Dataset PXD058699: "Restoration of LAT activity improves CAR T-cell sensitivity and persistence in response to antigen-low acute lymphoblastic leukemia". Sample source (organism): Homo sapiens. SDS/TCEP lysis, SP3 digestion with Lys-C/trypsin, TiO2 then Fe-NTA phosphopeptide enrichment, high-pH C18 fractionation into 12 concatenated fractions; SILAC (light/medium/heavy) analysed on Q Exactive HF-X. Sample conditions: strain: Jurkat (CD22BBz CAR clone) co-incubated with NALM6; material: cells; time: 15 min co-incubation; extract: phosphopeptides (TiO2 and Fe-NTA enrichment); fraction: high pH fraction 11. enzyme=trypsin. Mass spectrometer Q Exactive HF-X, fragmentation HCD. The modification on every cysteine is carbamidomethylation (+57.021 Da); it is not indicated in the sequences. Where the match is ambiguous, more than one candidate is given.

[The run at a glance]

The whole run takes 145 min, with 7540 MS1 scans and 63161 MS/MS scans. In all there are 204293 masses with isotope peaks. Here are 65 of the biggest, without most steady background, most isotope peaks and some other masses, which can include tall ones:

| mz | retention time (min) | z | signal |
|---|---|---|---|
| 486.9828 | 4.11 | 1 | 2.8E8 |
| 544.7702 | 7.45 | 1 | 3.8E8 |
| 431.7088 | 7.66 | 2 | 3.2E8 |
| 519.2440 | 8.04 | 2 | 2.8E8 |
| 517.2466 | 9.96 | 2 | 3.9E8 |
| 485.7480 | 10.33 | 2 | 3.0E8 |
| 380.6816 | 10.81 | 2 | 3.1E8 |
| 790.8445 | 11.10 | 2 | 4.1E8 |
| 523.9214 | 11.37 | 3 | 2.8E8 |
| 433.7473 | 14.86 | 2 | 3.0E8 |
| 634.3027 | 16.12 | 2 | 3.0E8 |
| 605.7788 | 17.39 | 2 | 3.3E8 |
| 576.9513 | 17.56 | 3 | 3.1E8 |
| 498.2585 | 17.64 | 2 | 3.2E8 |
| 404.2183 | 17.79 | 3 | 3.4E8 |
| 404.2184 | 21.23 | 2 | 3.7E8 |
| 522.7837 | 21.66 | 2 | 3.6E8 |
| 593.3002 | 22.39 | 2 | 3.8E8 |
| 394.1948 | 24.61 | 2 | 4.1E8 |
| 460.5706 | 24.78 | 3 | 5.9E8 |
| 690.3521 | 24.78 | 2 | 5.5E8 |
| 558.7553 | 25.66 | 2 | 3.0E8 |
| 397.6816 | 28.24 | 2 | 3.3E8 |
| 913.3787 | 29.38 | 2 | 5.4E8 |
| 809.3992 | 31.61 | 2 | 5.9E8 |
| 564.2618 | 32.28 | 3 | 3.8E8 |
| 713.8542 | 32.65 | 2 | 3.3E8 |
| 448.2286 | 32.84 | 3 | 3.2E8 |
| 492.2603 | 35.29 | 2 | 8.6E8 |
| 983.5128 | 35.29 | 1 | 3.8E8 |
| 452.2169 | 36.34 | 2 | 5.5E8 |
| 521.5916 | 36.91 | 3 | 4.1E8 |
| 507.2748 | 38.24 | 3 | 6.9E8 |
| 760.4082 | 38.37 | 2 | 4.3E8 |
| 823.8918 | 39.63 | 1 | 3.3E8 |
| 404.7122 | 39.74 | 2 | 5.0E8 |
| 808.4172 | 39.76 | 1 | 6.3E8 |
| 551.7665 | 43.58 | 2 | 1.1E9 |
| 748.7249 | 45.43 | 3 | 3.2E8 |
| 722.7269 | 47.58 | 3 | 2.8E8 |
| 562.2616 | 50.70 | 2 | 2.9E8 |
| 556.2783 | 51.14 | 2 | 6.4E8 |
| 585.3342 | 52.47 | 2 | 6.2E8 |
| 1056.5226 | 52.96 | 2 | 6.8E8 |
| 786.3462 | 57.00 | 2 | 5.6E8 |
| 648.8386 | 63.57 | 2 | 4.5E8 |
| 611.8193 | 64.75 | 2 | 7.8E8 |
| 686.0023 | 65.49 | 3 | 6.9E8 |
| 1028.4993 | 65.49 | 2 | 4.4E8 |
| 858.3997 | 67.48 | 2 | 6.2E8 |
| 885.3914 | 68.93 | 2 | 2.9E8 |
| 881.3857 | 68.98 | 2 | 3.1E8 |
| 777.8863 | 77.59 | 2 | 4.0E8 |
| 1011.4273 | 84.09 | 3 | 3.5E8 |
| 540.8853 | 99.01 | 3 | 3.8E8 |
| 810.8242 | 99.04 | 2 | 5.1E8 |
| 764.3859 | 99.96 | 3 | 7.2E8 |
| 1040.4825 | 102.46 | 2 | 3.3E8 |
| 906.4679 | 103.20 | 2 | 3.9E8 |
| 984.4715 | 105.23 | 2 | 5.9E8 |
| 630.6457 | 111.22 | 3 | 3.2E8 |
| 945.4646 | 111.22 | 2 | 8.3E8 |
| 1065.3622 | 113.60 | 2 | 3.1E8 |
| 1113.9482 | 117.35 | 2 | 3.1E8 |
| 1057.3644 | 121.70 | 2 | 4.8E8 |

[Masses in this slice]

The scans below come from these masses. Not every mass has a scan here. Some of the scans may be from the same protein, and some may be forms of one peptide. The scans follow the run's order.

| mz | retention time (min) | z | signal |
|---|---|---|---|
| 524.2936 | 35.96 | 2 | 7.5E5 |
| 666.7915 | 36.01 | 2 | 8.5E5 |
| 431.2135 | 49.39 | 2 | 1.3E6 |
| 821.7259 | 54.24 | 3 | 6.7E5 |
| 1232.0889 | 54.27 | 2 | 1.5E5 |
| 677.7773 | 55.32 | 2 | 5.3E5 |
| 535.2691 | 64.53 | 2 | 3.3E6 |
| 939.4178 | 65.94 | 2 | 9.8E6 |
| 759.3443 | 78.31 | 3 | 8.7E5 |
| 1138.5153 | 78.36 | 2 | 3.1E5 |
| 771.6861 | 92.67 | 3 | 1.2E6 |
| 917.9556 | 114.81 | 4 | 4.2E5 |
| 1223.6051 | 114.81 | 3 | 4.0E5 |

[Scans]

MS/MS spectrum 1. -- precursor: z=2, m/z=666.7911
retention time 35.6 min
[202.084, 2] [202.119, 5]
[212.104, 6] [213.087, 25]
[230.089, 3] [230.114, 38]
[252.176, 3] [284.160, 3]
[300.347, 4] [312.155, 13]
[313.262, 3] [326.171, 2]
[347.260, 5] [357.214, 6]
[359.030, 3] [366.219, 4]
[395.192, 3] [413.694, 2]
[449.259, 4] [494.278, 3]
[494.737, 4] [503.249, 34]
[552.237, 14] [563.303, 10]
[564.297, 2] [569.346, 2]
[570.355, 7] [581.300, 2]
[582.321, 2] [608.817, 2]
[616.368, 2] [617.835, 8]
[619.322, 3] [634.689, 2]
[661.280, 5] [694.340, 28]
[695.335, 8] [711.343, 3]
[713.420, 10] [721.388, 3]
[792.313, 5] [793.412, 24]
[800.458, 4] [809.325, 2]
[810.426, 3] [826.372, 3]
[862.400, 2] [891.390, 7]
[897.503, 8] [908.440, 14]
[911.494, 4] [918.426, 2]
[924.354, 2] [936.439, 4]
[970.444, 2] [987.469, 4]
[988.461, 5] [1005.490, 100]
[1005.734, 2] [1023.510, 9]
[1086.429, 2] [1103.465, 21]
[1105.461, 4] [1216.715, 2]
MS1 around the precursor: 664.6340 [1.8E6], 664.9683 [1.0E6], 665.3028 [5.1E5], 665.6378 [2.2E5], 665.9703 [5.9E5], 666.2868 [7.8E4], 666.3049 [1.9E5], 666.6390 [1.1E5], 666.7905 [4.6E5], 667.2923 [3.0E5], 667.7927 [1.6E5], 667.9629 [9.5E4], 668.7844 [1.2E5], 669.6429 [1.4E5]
Candidate: TQPDVMS(ph)QNAR(+6)
Reliability: 99%
Ions assigned:
- a(2), 202.12
- b(2)-H2O, 212.10
- b(2)-NH3, 213.09
- b(2), 230.11
- y(2), 252.18
- PDV internal, 312.16
- y(3), 366.22
- y(4), 494.28
- y(9)-H3PO4++, 503.25
- y(9)++, 552.24
- y(5)-H3PO4, 563.30
- y(5), 661.28
- y(6)-H3PO4, 694.34
- y(6), 792.31
- y(7)-H3PO4, 793.41
- y(7), 891.39
- y(8)-H3PO4, 908.44
- y(9)-H3PO4, 1005.49
- y(9)-NH3, 1086.43
- y(9), 1103.47

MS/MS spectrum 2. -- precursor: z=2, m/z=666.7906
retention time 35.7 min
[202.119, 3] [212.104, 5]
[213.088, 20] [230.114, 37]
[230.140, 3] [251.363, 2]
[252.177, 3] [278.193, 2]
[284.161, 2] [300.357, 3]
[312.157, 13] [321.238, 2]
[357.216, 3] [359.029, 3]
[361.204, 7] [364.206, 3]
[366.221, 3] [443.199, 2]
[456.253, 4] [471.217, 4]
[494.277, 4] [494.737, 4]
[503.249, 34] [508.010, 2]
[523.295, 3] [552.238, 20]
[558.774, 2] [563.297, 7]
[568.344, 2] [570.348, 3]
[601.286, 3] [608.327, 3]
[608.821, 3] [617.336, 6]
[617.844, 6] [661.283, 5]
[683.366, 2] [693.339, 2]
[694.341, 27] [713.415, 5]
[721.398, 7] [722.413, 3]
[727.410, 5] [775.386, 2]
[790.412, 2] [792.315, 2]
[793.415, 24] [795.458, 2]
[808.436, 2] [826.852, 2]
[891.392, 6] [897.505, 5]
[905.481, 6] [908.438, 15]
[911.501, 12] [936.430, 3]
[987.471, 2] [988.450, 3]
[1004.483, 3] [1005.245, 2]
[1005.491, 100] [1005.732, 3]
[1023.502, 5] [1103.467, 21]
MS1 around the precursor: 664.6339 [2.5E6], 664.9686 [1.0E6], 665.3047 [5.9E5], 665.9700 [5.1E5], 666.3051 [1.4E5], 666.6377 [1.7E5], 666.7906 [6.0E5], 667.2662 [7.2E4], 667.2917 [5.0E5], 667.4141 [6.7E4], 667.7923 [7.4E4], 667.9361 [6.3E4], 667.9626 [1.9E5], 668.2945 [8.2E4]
Same precursor as scan 1 and at about the same time. The peaks in common include scan 1's y(2), y(3), y(4), y(5), y(6), y(7), y(9) and y(9)++.
Candidate: TQPDVMS(ph)QNAR(+6)
Reliability: 99%
Ions assigned:
- a(2), 202.12
- b(2)-H2O, 212.10
- b(2)-NH3, 213.09
- b(2), 230.11
- y(2), 252.18
- PDV internal, 312.16
- y(3), 366.22
- PDVM internal, 443.20
- y(4), 494.28
- y(9)-H3PO4++, 503.25
- y(9)++, 552.24
- y(5)-H3PO4, 563.30
- y(5), 661.28
- y(6)-H3PO4, 694.34
- y(6), 792.32
- y(7)-H3PO4, 793.42
- y(7), 891.39
- y(8)-H3PO4, 908.44
- y(9)-H3PO4, 1005.49
- y(9), 1103.47

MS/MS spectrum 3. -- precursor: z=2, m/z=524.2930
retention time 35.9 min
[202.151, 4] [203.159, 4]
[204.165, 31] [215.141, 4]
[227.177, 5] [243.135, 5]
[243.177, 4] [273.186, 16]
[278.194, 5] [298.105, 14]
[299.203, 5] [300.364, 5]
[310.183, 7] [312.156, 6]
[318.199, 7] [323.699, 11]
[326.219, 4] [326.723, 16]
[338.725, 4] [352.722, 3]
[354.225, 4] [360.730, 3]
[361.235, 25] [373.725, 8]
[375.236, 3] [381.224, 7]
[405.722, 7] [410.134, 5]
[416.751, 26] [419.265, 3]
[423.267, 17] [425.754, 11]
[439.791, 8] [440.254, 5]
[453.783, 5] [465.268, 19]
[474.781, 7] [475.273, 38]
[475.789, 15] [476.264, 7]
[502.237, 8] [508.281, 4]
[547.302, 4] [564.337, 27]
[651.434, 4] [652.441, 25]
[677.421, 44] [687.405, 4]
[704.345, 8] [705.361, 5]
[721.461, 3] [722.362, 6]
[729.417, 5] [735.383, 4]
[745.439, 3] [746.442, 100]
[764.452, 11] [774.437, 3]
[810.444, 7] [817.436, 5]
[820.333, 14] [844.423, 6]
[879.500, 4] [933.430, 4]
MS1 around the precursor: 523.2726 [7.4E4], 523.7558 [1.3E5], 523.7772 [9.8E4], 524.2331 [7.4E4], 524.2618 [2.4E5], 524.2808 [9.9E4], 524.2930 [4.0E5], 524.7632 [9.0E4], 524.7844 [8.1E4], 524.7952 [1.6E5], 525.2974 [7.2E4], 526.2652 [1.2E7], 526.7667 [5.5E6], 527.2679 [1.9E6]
Candidate: AK(+4)S(ph)IVFHR(+6)
Reliability: 99%
Ions assigned:
- b(2), 204.17
- b(5)-H3PO4++, 243.18
- b(3)-H3PO4, 273.19
- y(2), 318.20
- y(6)-H3PO4++, 373.73
- y(7)-H3PO4++, 439.79
- y(3), 465.27
- y(4), 564.34
- y(5), 677.42
- y(6)-H3PO4, 746.44
- y(6), 844.42

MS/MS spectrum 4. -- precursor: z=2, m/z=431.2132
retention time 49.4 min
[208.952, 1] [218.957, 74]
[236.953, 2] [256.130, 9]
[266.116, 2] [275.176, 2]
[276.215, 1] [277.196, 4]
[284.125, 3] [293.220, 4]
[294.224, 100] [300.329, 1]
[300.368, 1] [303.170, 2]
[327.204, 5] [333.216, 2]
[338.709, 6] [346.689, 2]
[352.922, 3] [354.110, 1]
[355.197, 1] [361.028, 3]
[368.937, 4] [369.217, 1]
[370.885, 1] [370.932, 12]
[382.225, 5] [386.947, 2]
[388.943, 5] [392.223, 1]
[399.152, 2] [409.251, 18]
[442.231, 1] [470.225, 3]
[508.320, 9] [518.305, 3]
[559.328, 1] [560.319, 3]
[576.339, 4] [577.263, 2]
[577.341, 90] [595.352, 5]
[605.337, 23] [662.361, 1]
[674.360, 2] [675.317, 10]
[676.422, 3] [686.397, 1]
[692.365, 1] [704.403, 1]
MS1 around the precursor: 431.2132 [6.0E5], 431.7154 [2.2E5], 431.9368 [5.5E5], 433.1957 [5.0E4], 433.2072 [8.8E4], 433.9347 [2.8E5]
Candidate: SVS(ph)VDIR(+6)
Reliability: 98%
Ions assigned:
- b(3)-H3PO4, 256.13
- y(2)-H2O, 276.22
- y(2)-NH3, 277.20
- y(2), 294.22
- y(6)-H3PO4++, 338.71
- b(3), 354.11
- b(4)-H3PO4, 355.20
- precursor-H3PO4++, 382.23
- y(3)-NH3, 392.22
- y(3), 409.25
- b(5)-H3PO4, 470.23
- y(4), 508.32
- y(5)-H3PO4, 577.34
- y(5), 675.32

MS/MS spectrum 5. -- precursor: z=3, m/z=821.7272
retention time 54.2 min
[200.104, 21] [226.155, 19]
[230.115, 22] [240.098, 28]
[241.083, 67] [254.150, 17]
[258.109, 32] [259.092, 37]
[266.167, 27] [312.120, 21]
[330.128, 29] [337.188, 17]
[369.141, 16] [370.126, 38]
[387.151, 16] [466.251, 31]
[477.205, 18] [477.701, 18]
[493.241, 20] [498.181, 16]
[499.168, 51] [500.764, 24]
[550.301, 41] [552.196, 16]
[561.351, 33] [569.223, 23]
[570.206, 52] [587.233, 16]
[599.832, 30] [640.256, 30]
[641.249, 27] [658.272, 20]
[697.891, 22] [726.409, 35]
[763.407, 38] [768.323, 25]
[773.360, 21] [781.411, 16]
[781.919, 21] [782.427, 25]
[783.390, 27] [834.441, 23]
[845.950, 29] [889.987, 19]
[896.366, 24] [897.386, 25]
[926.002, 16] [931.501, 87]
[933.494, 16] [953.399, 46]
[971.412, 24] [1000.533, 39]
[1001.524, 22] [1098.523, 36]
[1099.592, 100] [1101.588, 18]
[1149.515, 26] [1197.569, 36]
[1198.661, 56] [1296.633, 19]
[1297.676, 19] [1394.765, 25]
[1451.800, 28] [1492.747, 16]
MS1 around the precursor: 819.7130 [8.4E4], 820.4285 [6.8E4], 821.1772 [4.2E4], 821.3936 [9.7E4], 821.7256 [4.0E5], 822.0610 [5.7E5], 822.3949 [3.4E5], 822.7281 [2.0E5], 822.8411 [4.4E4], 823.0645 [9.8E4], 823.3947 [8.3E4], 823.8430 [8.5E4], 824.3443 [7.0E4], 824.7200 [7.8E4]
Candidate: QEEEAAQQGPVVVS(ph)PASDYK(+4)DK(+4)
Reliability: 99%
Ions assigned:
- AQ internal, 200.10
- a(2), 230.12
- b(2)-H2O, 240.10
- b(2)-NH3, 241.08
- GPV internal, 254.15
- b(2), 258.11
- EE internal, 259.09
- y(2), 266.17
- EEA-H2O internal, 312.12
- EEA internal, 330.13
- b(3)-H2O, 369.14
- b(3)-NH3, 370.13
- b(3), 387.15
- y(8)++, 466.25
- b(4)-H2O, 498.18
- b(4)-NH3, 499.17
- y(9)-H3PO4++, 500.76
- y(10)-H3PO4++, 550.30
- y(4), 561.35
- b(5)-H2O, 569.22
- b(5)-NH3, 570.21
- b(5), 587.23
- y(11)-H3PO4++, 599.83
- b(6)-H2O, 640.26
- b(6)-NH3, 641.25
- b(6), 658.27
- y(13)-H3PO4++, 697.89
- y(14)-H3PO4++, 726.41
- y(6), 763.41
- b(7)-H2O, 768.32
- y(7), 834.44
- y(17)-H3PO4++, 889.99
- b(8)-H2O, 896.37
- y(8), 931.50
- b(9)-H2O, 953.40
- b(9), 971.41
- y(9)-H3PO4, 1000.53
- y(10)-H3PO4, 1099.59
- b(11)-H2O, 1149.52
- y(10), 1197.57
- y(11)-H3PO4, 1198.66
- y(11), 1296.63
- y(13)-H3PO4, 1394.77
- y(14)-H3PO4, 1451.80
- y(13), 1492.75

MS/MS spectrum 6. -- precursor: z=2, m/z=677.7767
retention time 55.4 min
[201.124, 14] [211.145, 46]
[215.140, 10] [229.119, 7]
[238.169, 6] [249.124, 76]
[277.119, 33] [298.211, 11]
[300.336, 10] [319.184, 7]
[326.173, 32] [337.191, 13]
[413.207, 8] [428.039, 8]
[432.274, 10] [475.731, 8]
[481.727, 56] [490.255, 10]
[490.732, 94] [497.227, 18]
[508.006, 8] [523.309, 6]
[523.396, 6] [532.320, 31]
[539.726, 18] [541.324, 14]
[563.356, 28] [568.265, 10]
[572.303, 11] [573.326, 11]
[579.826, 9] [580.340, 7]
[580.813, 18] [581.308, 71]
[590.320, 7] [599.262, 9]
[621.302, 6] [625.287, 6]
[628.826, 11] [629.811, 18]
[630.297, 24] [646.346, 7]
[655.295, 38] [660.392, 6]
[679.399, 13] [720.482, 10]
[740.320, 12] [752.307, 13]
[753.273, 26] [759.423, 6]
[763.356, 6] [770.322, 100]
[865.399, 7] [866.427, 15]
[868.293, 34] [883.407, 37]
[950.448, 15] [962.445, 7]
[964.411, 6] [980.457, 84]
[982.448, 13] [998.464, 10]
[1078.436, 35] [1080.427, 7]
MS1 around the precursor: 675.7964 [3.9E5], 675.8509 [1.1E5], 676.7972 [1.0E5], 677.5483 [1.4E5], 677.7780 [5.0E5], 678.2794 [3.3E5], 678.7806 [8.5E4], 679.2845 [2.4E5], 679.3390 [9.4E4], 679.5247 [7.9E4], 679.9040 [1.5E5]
Candidate: FEPLDSACSS(ph)R(+6)
Reliability: 55%
Lower-ranked matches: FEPLDSACS(ph)SR(+6) - 45%
Ions assigned, taking the likeliest candidate:
- LD-CO internal, 201.12
- PL internal, 211.15
- LD internal, 229.12
- a(2), 249.12
- b(2), 277.12
- PLD internal, 326.17
- y(3)-H3PO4, 337.19
- PLDS internal, 413.21
- y(9)-H3PO4++, 490.73
- y(4)-H3PO4, 497.23
- y(9)++, 539.73
- y(5)-H3PO4, 568.27
- y(6)-H3PO4, 655.30
- y(6), 753.27
- y(7)-H3PO4, 770.32
- y(7), 868.29
- y(8)-H3PO4, 883.41
- y(9)-H3PO4, 980.46
- y(9), 1078.44

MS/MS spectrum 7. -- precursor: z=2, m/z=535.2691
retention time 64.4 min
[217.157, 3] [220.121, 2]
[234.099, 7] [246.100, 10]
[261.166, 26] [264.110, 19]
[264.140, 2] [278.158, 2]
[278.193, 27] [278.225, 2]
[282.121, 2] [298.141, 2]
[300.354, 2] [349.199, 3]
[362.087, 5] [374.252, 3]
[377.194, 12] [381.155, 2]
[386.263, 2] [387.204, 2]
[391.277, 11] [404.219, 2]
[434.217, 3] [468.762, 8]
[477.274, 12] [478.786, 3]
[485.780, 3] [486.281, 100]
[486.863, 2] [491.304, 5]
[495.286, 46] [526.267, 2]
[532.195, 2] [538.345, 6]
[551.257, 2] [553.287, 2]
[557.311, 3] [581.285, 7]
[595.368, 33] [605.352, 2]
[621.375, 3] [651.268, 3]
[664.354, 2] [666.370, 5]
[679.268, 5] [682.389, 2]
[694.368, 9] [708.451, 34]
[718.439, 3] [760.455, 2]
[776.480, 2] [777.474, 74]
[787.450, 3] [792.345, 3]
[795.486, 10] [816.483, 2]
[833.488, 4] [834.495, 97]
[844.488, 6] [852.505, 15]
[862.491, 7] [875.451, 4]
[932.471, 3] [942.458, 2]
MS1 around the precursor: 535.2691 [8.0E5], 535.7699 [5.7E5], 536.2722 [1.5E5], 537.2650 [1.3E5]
Candidate: HGS(ph)LGFLPR(+6)
Reliability: 99%
Ions assigned:
- y(2)-NH3, 261.17
- b(3)-H3PO4, 264.11
- y(2), 278.19
- b(3), 362.09
- y(3)-NH3, 374.25
- b(4)-H3PO4, 377.19
- y(3), 391.28
- b(5)-H3PO4, 434.22
- precursor-H3PO4++, 486.28
- precursor-H2O++, 526.27
- b(5), 532.20
- y(4), 538.35
- b(6)-H3PO4, 581.29
- y(5), 595.37
- a(6), 651.27
- b(6), 679.27
- b(7)-H3PO4, 694.37
- y(6), 708.45
- y(7)-H3PO4, 777.47
- b(7), 792.35
- y(8)-H3PO4, 834.50
- y(7), 875.45
- y(8), 932.47

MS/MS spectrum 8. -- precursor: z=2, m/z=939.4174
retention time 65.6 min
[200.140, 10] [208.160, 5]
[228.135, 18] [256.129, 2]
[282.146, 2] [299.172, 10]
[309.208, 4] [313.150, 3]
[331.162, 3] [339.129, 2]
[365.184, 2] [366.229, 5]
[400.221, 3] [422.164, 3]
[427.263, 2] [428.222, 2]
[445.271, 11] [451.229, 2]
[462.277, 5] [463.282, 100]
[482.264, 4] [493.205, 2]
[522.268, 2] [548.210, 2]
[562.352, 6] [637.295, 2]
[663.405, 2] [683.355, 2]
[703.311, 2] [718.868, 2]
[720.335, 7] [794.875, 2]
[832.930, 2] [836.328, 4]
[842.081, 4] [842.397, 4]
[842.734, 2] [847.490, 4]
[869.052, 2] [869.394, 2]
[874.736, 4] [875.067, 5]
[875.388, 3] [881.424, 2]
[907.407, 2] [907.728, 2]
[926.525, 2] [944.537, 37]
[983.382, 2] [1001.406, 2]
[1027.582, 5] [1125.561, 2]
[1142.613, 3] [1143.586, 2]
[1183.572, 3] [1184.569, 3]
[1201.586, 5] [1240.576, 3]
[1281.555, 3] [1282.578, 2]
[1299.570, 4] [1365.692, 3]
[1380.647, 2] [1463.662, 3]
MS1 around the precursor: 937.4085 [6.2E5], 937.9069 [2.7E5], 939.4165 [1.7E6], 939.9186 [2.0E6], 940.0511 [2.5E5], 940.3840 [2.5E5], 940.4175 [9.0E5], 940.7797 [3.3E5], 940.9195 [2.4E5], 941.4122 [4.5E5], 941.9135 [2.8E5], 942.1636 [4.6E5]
Candidate: NLATS(ph)ADT(ph)PPSTVPGTGK(+4)
Reliability: 95%
Ions assigned:
- a(2), 200.14
- y(2), 208.16
- b(2), 228.14
- PGT internal, 256.13
- b(3)-NH3, 282.15
- b(3), 299.17
- y(3), 309.21
- PGTG internal, 313.15
- y(4), 366.23
- b(4), 400.22
- y(5)-H2O, 445.27
- y(5), 463.28
- PPSTV internal, 482.26
- y(6), 562.35
- y(7), 663.41
- b(8)-H3PO4, 836.33
- y(9), 847.49
- y(10)-H2O, 926.53
- y(10), 944.54
- y(11)-H3PO4, 1027.58
- y(11), 1125.56
- y(12)-H3PO4, 1142.61
- y(12), 1240.58
- y(14)-H3PO4, 1380.65

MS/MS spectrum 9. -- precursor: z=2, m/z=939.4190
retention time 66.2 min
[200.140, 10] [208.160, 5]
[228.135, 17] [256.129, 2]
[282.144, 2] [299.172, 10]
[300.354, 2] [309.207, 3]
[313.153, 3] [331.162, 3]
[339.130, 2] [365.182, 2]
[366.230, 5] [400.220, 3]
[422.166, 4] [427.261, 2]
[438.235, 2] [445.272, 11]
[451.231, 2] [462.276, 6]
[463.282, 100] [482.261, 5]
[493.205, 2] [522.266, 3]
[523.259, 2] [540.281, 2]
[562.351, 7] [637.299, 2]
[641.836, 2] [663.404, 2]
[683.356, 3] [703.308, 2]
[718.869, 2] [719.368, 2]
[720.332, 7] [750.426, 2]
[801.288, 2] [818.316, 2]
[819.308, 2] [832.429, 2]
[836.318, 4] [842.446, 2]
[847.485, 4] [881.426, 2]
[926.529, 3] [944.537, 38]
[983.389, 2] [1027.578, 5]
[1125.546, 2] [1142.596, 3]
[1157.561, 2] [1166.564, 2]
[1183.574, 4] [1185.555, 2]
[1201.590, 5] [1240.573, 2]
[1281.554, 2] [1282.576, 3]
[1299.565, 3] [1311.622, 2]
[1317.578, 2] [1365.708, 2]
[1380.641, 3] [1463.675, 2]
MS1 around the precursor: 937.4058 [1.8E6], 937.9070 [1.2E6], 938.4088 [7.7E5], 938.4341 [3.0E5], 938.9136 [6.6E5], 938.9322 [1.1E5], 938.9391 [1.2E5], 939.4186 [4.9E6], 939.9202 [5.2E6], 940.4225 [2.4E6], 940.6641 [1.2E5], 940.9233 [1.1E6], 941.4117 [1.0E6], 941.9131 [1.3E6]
The same precursor as scan 8. The peaks in common include that scan's y(4), y(5), y(6), y(7), y(9), y(10), y(11) and y(12).
Candidate: NLATS(ph)ADT(ph)PPSTVPGTGK(+4)
Reliability: 98%
Ions assigned:
- a(2), 200.14
- y(2), 208.16
- b(2), 228.14
- PGT internal, 256.13
- b(3)-NH3, 282.14
- b(3), 299.17
- y(3), 309.21
- PGTG internal, 313.15
- y(4), 366.23
- b(4), 400.22
- y(5)-H2O, 445.27
- y(5), 463.28
- PPSTV internal, 482.26
- b(6)-H3PO4, 540.28
- y(6), 562.35
- y(7), 663.40
- y(8), 750.43
- b(8)-H3PO4, 836.32
- y(9), 847.49
- y(10)-H2O, 926.53
- y(10), 944.54
- y(11)-H3PO4, 1027.58
- y(11), 1125.55
- y(12)-H3PO4, 1142.60
- y(12), 1240.57
- y(13), 1311.62
- b(13)-H3PO4, 1317.58
- y(14)-H3PO4, 1380.64

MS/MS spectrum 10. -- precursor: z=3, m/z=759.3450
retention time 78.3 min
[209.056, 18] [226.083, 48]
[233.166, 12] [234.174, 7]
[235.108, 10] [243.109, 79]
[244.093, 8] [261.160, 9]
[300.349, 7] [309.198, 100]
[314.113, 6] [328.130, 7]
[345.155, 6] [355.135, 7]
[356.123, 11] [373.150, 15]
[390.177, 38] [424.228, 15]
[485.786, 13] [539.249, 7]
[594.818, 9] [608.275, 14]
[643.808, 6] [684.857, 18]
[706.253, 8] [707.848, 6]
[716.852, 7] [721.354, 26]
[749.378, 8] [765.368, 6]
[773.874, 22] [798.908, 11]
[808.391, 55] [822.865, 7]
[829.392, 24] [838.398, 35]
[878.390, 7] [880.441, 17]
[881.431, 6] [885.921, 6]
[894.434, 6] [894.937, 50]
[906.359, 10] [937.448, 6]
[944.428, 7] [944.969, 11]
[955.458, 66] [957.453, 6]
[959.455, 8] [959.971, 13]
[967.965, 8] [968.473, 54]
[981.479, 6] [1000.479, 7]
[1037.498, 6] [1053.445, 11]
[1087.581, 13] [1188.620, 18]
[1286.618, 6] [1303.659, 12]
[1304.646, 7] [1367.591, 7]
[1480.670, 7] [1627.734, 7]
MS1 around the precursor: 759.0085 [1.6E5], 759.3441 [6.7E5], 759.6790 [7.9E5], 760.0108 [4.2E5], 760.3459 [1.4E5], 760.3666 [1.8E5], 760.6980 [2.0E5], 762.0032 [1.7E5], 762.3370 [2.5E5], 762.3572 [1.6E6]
Candidate: NQFLENEDTK(+4)FSLS(ph)DDQR(+6)
Reliability: 99%
Ions assigned:
- b(2)-NH3, 226.08
- FL-CO internal, 233.17
- TK(+4) internal, 234.17
- FS internal, 235.11
- b(2), 243.11
- EN internal, 244.09
- FL internal, 261.16
- y(2), 309.20
- b(3)-NH3, 373.15
- b(3), 390.18
- y(3), 424.23
- y(4), 539.25
- y(10)-H3PO4++, 594.82
- y(5)-H3PO4, 608.28
- y(10)++, 643.81
- y(5), 706.25
- y(12)-H3PO4++, 716.85
- y(6)-H3PO4, 721.35
- y(13)-H3PO4++, 773.87
- y(7)-H3PO4, 808.39
- y(13)++, 822.87
- y(14)-H3PO4++, 838.40
- y(14)-H2O++, 878.39
- y(15)-H3PO4++, 894.94
- y(7), 906.36
- y(8)-H3PO4, 955.46
- y(16)-H3PO4++, 968.47
- y(8), 1053.45
- y(9)-H3PO4, 1087.58
- y(10)-H3PO4, 1188.62
- y(10), 1286.62
- y(11)-H3PO4, 1303.66

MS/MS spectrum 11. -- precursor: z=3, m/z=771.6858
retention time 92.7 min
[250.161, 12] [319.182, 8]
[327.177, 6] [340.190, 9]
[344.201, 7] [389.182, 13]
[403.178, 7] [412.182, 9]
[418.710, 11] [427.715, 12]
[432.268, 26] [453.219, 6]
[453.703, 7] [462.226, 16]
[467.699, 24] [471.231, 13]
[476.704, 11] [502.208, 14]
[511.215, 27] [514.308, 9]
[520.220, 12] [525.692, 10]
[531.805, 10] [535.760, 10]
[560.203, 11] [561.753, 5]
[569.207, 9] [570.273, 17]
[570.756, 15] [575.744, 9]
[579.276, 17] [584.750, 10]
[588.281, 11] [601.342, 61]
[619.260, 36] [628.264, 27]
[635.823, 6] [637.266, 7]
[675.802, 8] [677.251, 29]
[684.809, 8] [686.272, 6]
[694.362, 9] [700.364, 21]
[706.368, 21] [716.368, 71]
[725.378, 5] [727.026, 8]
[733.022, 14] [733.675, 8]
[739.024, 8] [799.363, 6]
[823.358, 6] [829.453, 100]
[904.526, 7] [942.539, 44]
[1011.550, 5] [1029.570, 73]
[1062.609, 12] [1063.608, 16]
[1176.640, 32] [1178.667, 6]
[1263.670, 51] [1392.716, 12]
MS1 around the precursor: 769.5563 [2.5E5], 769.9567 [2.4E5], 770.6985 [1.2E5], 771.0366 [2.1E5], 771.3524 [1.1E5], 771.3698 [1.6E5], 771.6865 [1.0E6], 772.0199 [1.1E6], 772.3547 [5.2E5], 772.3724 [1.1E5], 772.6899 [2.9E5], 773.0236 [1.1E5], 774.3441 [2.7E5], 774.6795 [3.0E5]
Candidate: R(+6)SS(ph)IS(ph)SHESFSILDSGIYR(+6)
Reliability: 45%
Lower-ranked matches: R(+6)SS(ph)ISS(ph)HESFSILDSGIYR(+6) - 30%; R(+6)S(ph)SIS(ph)SHESFSILDSGIYR(+6) - 10%; R(+6)SSIS(ph)S(ph)HESFSILDSGIYR(+6) - 5%
Ions assigned, taking the likeliest candidate:
- b(2), 250.16
- b(3)-H3PO4, 319.18
- y(2)-NH3, 327.18
- y(2), 344.20
- b(7)-H3PO4++, 412.18
- b(4)-H3PO4, 432.27
- b(8)-H3PO4++, 476.70
- y(4), 514.31
- b(9)-H3PO4++, 520.22
- b(8)++, 525.69
- b(9)-H2O++, 560.20
- b(9)++, 569.21
- y(5), 601.34
- b(11)-H3PO4++, 637.27
- b(11)-H2O++, 677.25
- y(6), 716.37
- precursor-H3PO4+++, 739.02
- b(7)-H3PO4, 823.36
- y(7), 829.45
- y(8), 942.54
- y(9)-H2O, 1011.55
- y(9), 1029.57
- y(10), 1176.64
- y(11), 1263.67
- y(12), 1392.72

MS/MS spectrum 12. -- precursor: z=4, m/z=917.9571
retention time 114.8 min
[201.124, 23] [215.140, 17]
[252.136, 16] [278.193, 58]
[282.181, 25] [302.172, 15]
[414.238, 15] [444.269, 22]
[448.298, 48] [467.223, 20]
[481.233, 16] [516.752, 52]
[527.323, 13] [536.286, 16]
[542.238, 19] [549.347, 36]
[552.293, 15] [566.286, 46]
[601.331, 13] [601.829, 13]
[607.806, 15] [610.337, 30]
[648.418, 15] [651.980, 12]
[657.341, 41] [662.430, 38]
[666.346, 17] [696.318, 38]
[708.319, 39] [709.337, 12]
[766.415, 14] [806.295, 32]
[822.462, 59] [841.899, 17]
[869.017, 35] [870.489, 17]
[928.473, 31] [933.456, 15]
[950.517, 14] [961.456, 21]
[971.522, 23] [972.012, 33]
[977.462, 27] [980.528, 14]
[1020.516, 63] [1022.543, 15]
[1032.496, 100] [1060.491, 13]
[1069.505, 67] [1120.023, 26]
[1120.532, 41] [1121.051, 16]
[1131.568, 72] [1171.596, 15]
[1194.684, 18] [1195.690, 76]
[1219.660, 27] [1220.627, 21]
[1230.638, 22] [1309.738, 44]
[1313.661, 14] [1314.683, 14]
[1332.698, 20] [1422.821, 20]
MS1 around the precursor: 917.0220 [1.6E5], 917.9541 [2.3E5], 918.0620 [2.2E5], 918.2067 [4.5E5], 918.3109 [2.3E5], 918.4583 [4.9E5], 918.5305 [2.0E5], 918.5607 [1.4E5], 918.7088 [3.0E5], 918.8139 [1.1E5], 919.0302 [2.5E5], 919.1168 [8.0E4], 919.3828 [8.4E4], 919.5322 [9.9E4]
Candidate: VDALHCPPAAVVTVTPSPEGVFSSLQAK(+4)PS(ph)PS(ph)PR(+6)
Reliability: 90%
Ions assigned:
- VT internal, 201.12
- y(2), 278.19
- TVT internal, 302.17
- y(4)-H3PO4, 444.27
- b(9)++, 481.23
- b(10)++, 516.75
- b(5), 536.29
- y(4), 542.24
- b(11)++, 566.29
- y(17)+++, 651.98
- b(13)-H2O++, 657.34
- b(13)++, 666.35
- b(6), 696.32
- y(6)-H3PO4, 708.32
- y(6), 806.30
- y(17)-H3PO4++, 928.47
- b(9), 961.46
- y(17)++, 977.46
- y(19)-H3PO4++, 1020.52
- b(10), 1032.50
- y(19)-H2O++, 1060.49
- y(19)++, 1069.51
- y(20)++, 1120.02
- y(20)++ M+1, 1120.53
- b(11), 1131.57
- y(23)-H3PO4++, 1220.63
- b(12), 1230.64
- b(13)-H2O, 1313.66

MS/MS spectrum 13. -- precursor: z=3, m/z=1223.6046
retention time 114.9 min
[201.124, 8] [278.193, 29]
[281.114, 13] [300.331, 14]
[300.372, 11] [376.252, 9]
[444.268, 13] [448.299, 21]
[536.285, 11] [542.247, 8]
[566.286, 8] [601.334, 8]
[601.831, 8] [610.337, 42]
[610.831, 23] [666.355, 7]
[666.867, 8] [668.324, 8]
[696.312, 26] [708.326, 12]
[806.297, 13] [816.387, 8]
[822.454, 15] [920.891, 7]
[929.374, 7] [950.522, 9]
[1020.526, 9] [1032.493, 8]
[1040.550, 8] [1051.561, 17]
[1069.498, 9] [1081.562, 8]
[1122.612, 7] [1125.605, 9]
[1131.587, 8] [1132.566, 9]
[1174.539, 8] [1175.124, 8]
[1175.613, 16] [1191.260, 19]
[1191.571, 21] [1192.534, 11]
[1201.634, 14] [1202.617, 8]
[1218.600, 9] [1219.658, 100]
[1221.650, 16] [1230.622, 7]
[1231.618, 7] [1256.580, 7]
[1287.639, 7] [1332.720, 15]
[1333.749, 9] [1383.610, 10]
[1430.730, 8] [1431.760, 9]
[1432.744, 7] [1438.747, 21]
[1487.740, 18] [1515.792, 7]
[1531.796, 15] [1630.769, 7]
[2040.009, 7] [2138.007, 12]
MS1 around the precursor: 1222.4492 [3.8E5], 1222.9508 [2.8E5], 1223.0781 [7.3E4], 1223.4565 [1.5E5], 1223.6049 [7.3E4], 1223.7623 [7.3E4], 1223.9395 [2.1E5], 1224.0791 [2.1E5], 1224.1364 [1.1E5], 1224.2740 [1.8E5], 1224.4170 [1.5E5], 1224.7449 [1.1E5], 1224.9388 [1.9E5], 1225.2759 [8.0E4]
Same neutral mass as scan 12, in a different charge state and at about the same time. Shared peaks include that scan's b(10), b(11)++, b(12), b(13)++, y(2), y(4), y(6) and y(19)++.
Candidate: VDALHCPPAAVVTVTPSPEGVFSSLQAK(+4)PS(ph)PS(ph)PR(+6)
Reliability: 90%
Ions assigned:
- y(2), 278.19
- y(4)-H3PO4, 444.27
- b(5), 536.29
- y(4), 542.25
- b(11)++, 566.29
- b(13)++, 666.36
- a(6), 668.32
- b(6), 696.31
- y(6)-H3PO4, 708.33
- y(6), 806.30
- y(19)-H3PO4++, 1020.53
- b(10), 1032.49
- b(21)-H2O++, 1040.55
- y(19)++, 1069.50
- b(12), 1230.62
- b(12) M+1, 1231.62
- b(14), 1430.73
- b(15), 1531.80
- y(19)-H3PO4, 2040.01
- y(19), 2138.01

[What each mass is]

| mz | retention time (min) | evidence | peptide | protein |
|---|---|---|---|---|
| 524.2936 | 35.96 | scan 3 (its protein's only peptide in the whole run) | AK(+4)S(ph)IVFHR(+6) | RAN (rests on one peptide) |
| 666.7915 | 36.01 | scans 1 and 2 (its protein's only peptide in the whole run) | TQPDVMS(ph)QNAR(+6) | SMG1 (rests on one peptide) |
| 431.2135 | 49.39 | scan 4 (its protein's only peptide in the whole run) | SVS(ph)VDIR(+6) | ANKRD11 (rests on one peptide) |
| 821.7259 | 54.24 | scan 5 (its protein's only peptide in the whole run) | QEEEAAQQGPVVVS(ph)PASDYK(+4)DK(+4) | SPAG7 (rests on one peptide) |
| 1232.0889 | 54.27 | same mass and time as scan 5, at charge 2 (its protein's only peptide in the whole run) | QEEEAAQQGPVVVS(ph)PASDYK(+4)DK(+4) | SPAG7 (rests on one peptide) |
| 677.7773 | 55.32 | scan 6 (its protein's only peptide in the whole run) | FEPLDSACSS(ph)R(+6) (site uncertain) | HPS5 (rests on one peptide) |
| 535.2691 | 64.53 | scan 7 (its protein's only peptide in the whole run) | HGS(ph)LGFLPR(+6) | RPL3 (rests on one peptide) |
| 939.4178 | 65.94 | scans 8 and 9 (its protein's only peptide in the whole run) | NLATS(ph)ADT(ph)PPSTVPGTGK(+4) | SMG1 (rests on one peptide) |
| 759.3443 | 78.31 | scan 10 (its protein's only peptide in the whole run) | NQFLENEDTK(+4)FSLS(ph)DDQR(+6) | ANKRD11 (rests on one peptide) |
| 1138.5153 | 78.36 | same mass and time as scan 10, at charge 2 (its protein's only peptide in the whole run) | NQFLENEDTK(+4)FSLS(ph)DDQR(+6) | ANKRD11 (rests on one peptide) |
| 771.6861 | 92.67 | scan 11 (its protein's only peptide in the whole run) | R(+6)SS(ph)IS(ph)SHESFSILDSGIYR(+6) (site uncertain) | HPS5 (rests on one peptide) |
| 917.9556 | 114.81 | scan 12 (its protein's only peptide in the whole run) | VDALHCPPAAVVTVTPSPEGVFSSLQAK(+4)PS(ph)PS(ph)PR(+6) | ANKRD11 (rests on one peptide) |
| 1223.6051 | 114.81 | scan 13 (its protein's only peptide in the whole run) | VDALHCPPAAVVTVTPSPEGVFSSLQAK(+4)PS(ph)PS(ph)PR(+6) | ANKRD11 (rests on one peptide) |

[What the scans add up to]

- Scans 1, 2, 8 and 9: 2 peptides of Serine/threonine-protein kinase SMG1 (SMG1, Q96Q15). These scans cover residues 3550-3560 and 3566-3583 of its 3661 residues.
- Scans 4, 10, 12 and 13: 3 peptides of Ankyrin repeat domain-containing protein 11 (ANKRD11, Q6UB99). These scans cover residues 821-838, 1790-1796 and 1862-1895 of its 2663 residues.
- Scans 6 and 11: 2 peptides of BLOC-2 complex member HPS5 (HPS5, Q9UPZ3). These scans cover residues 424-453 of its 1129 residues.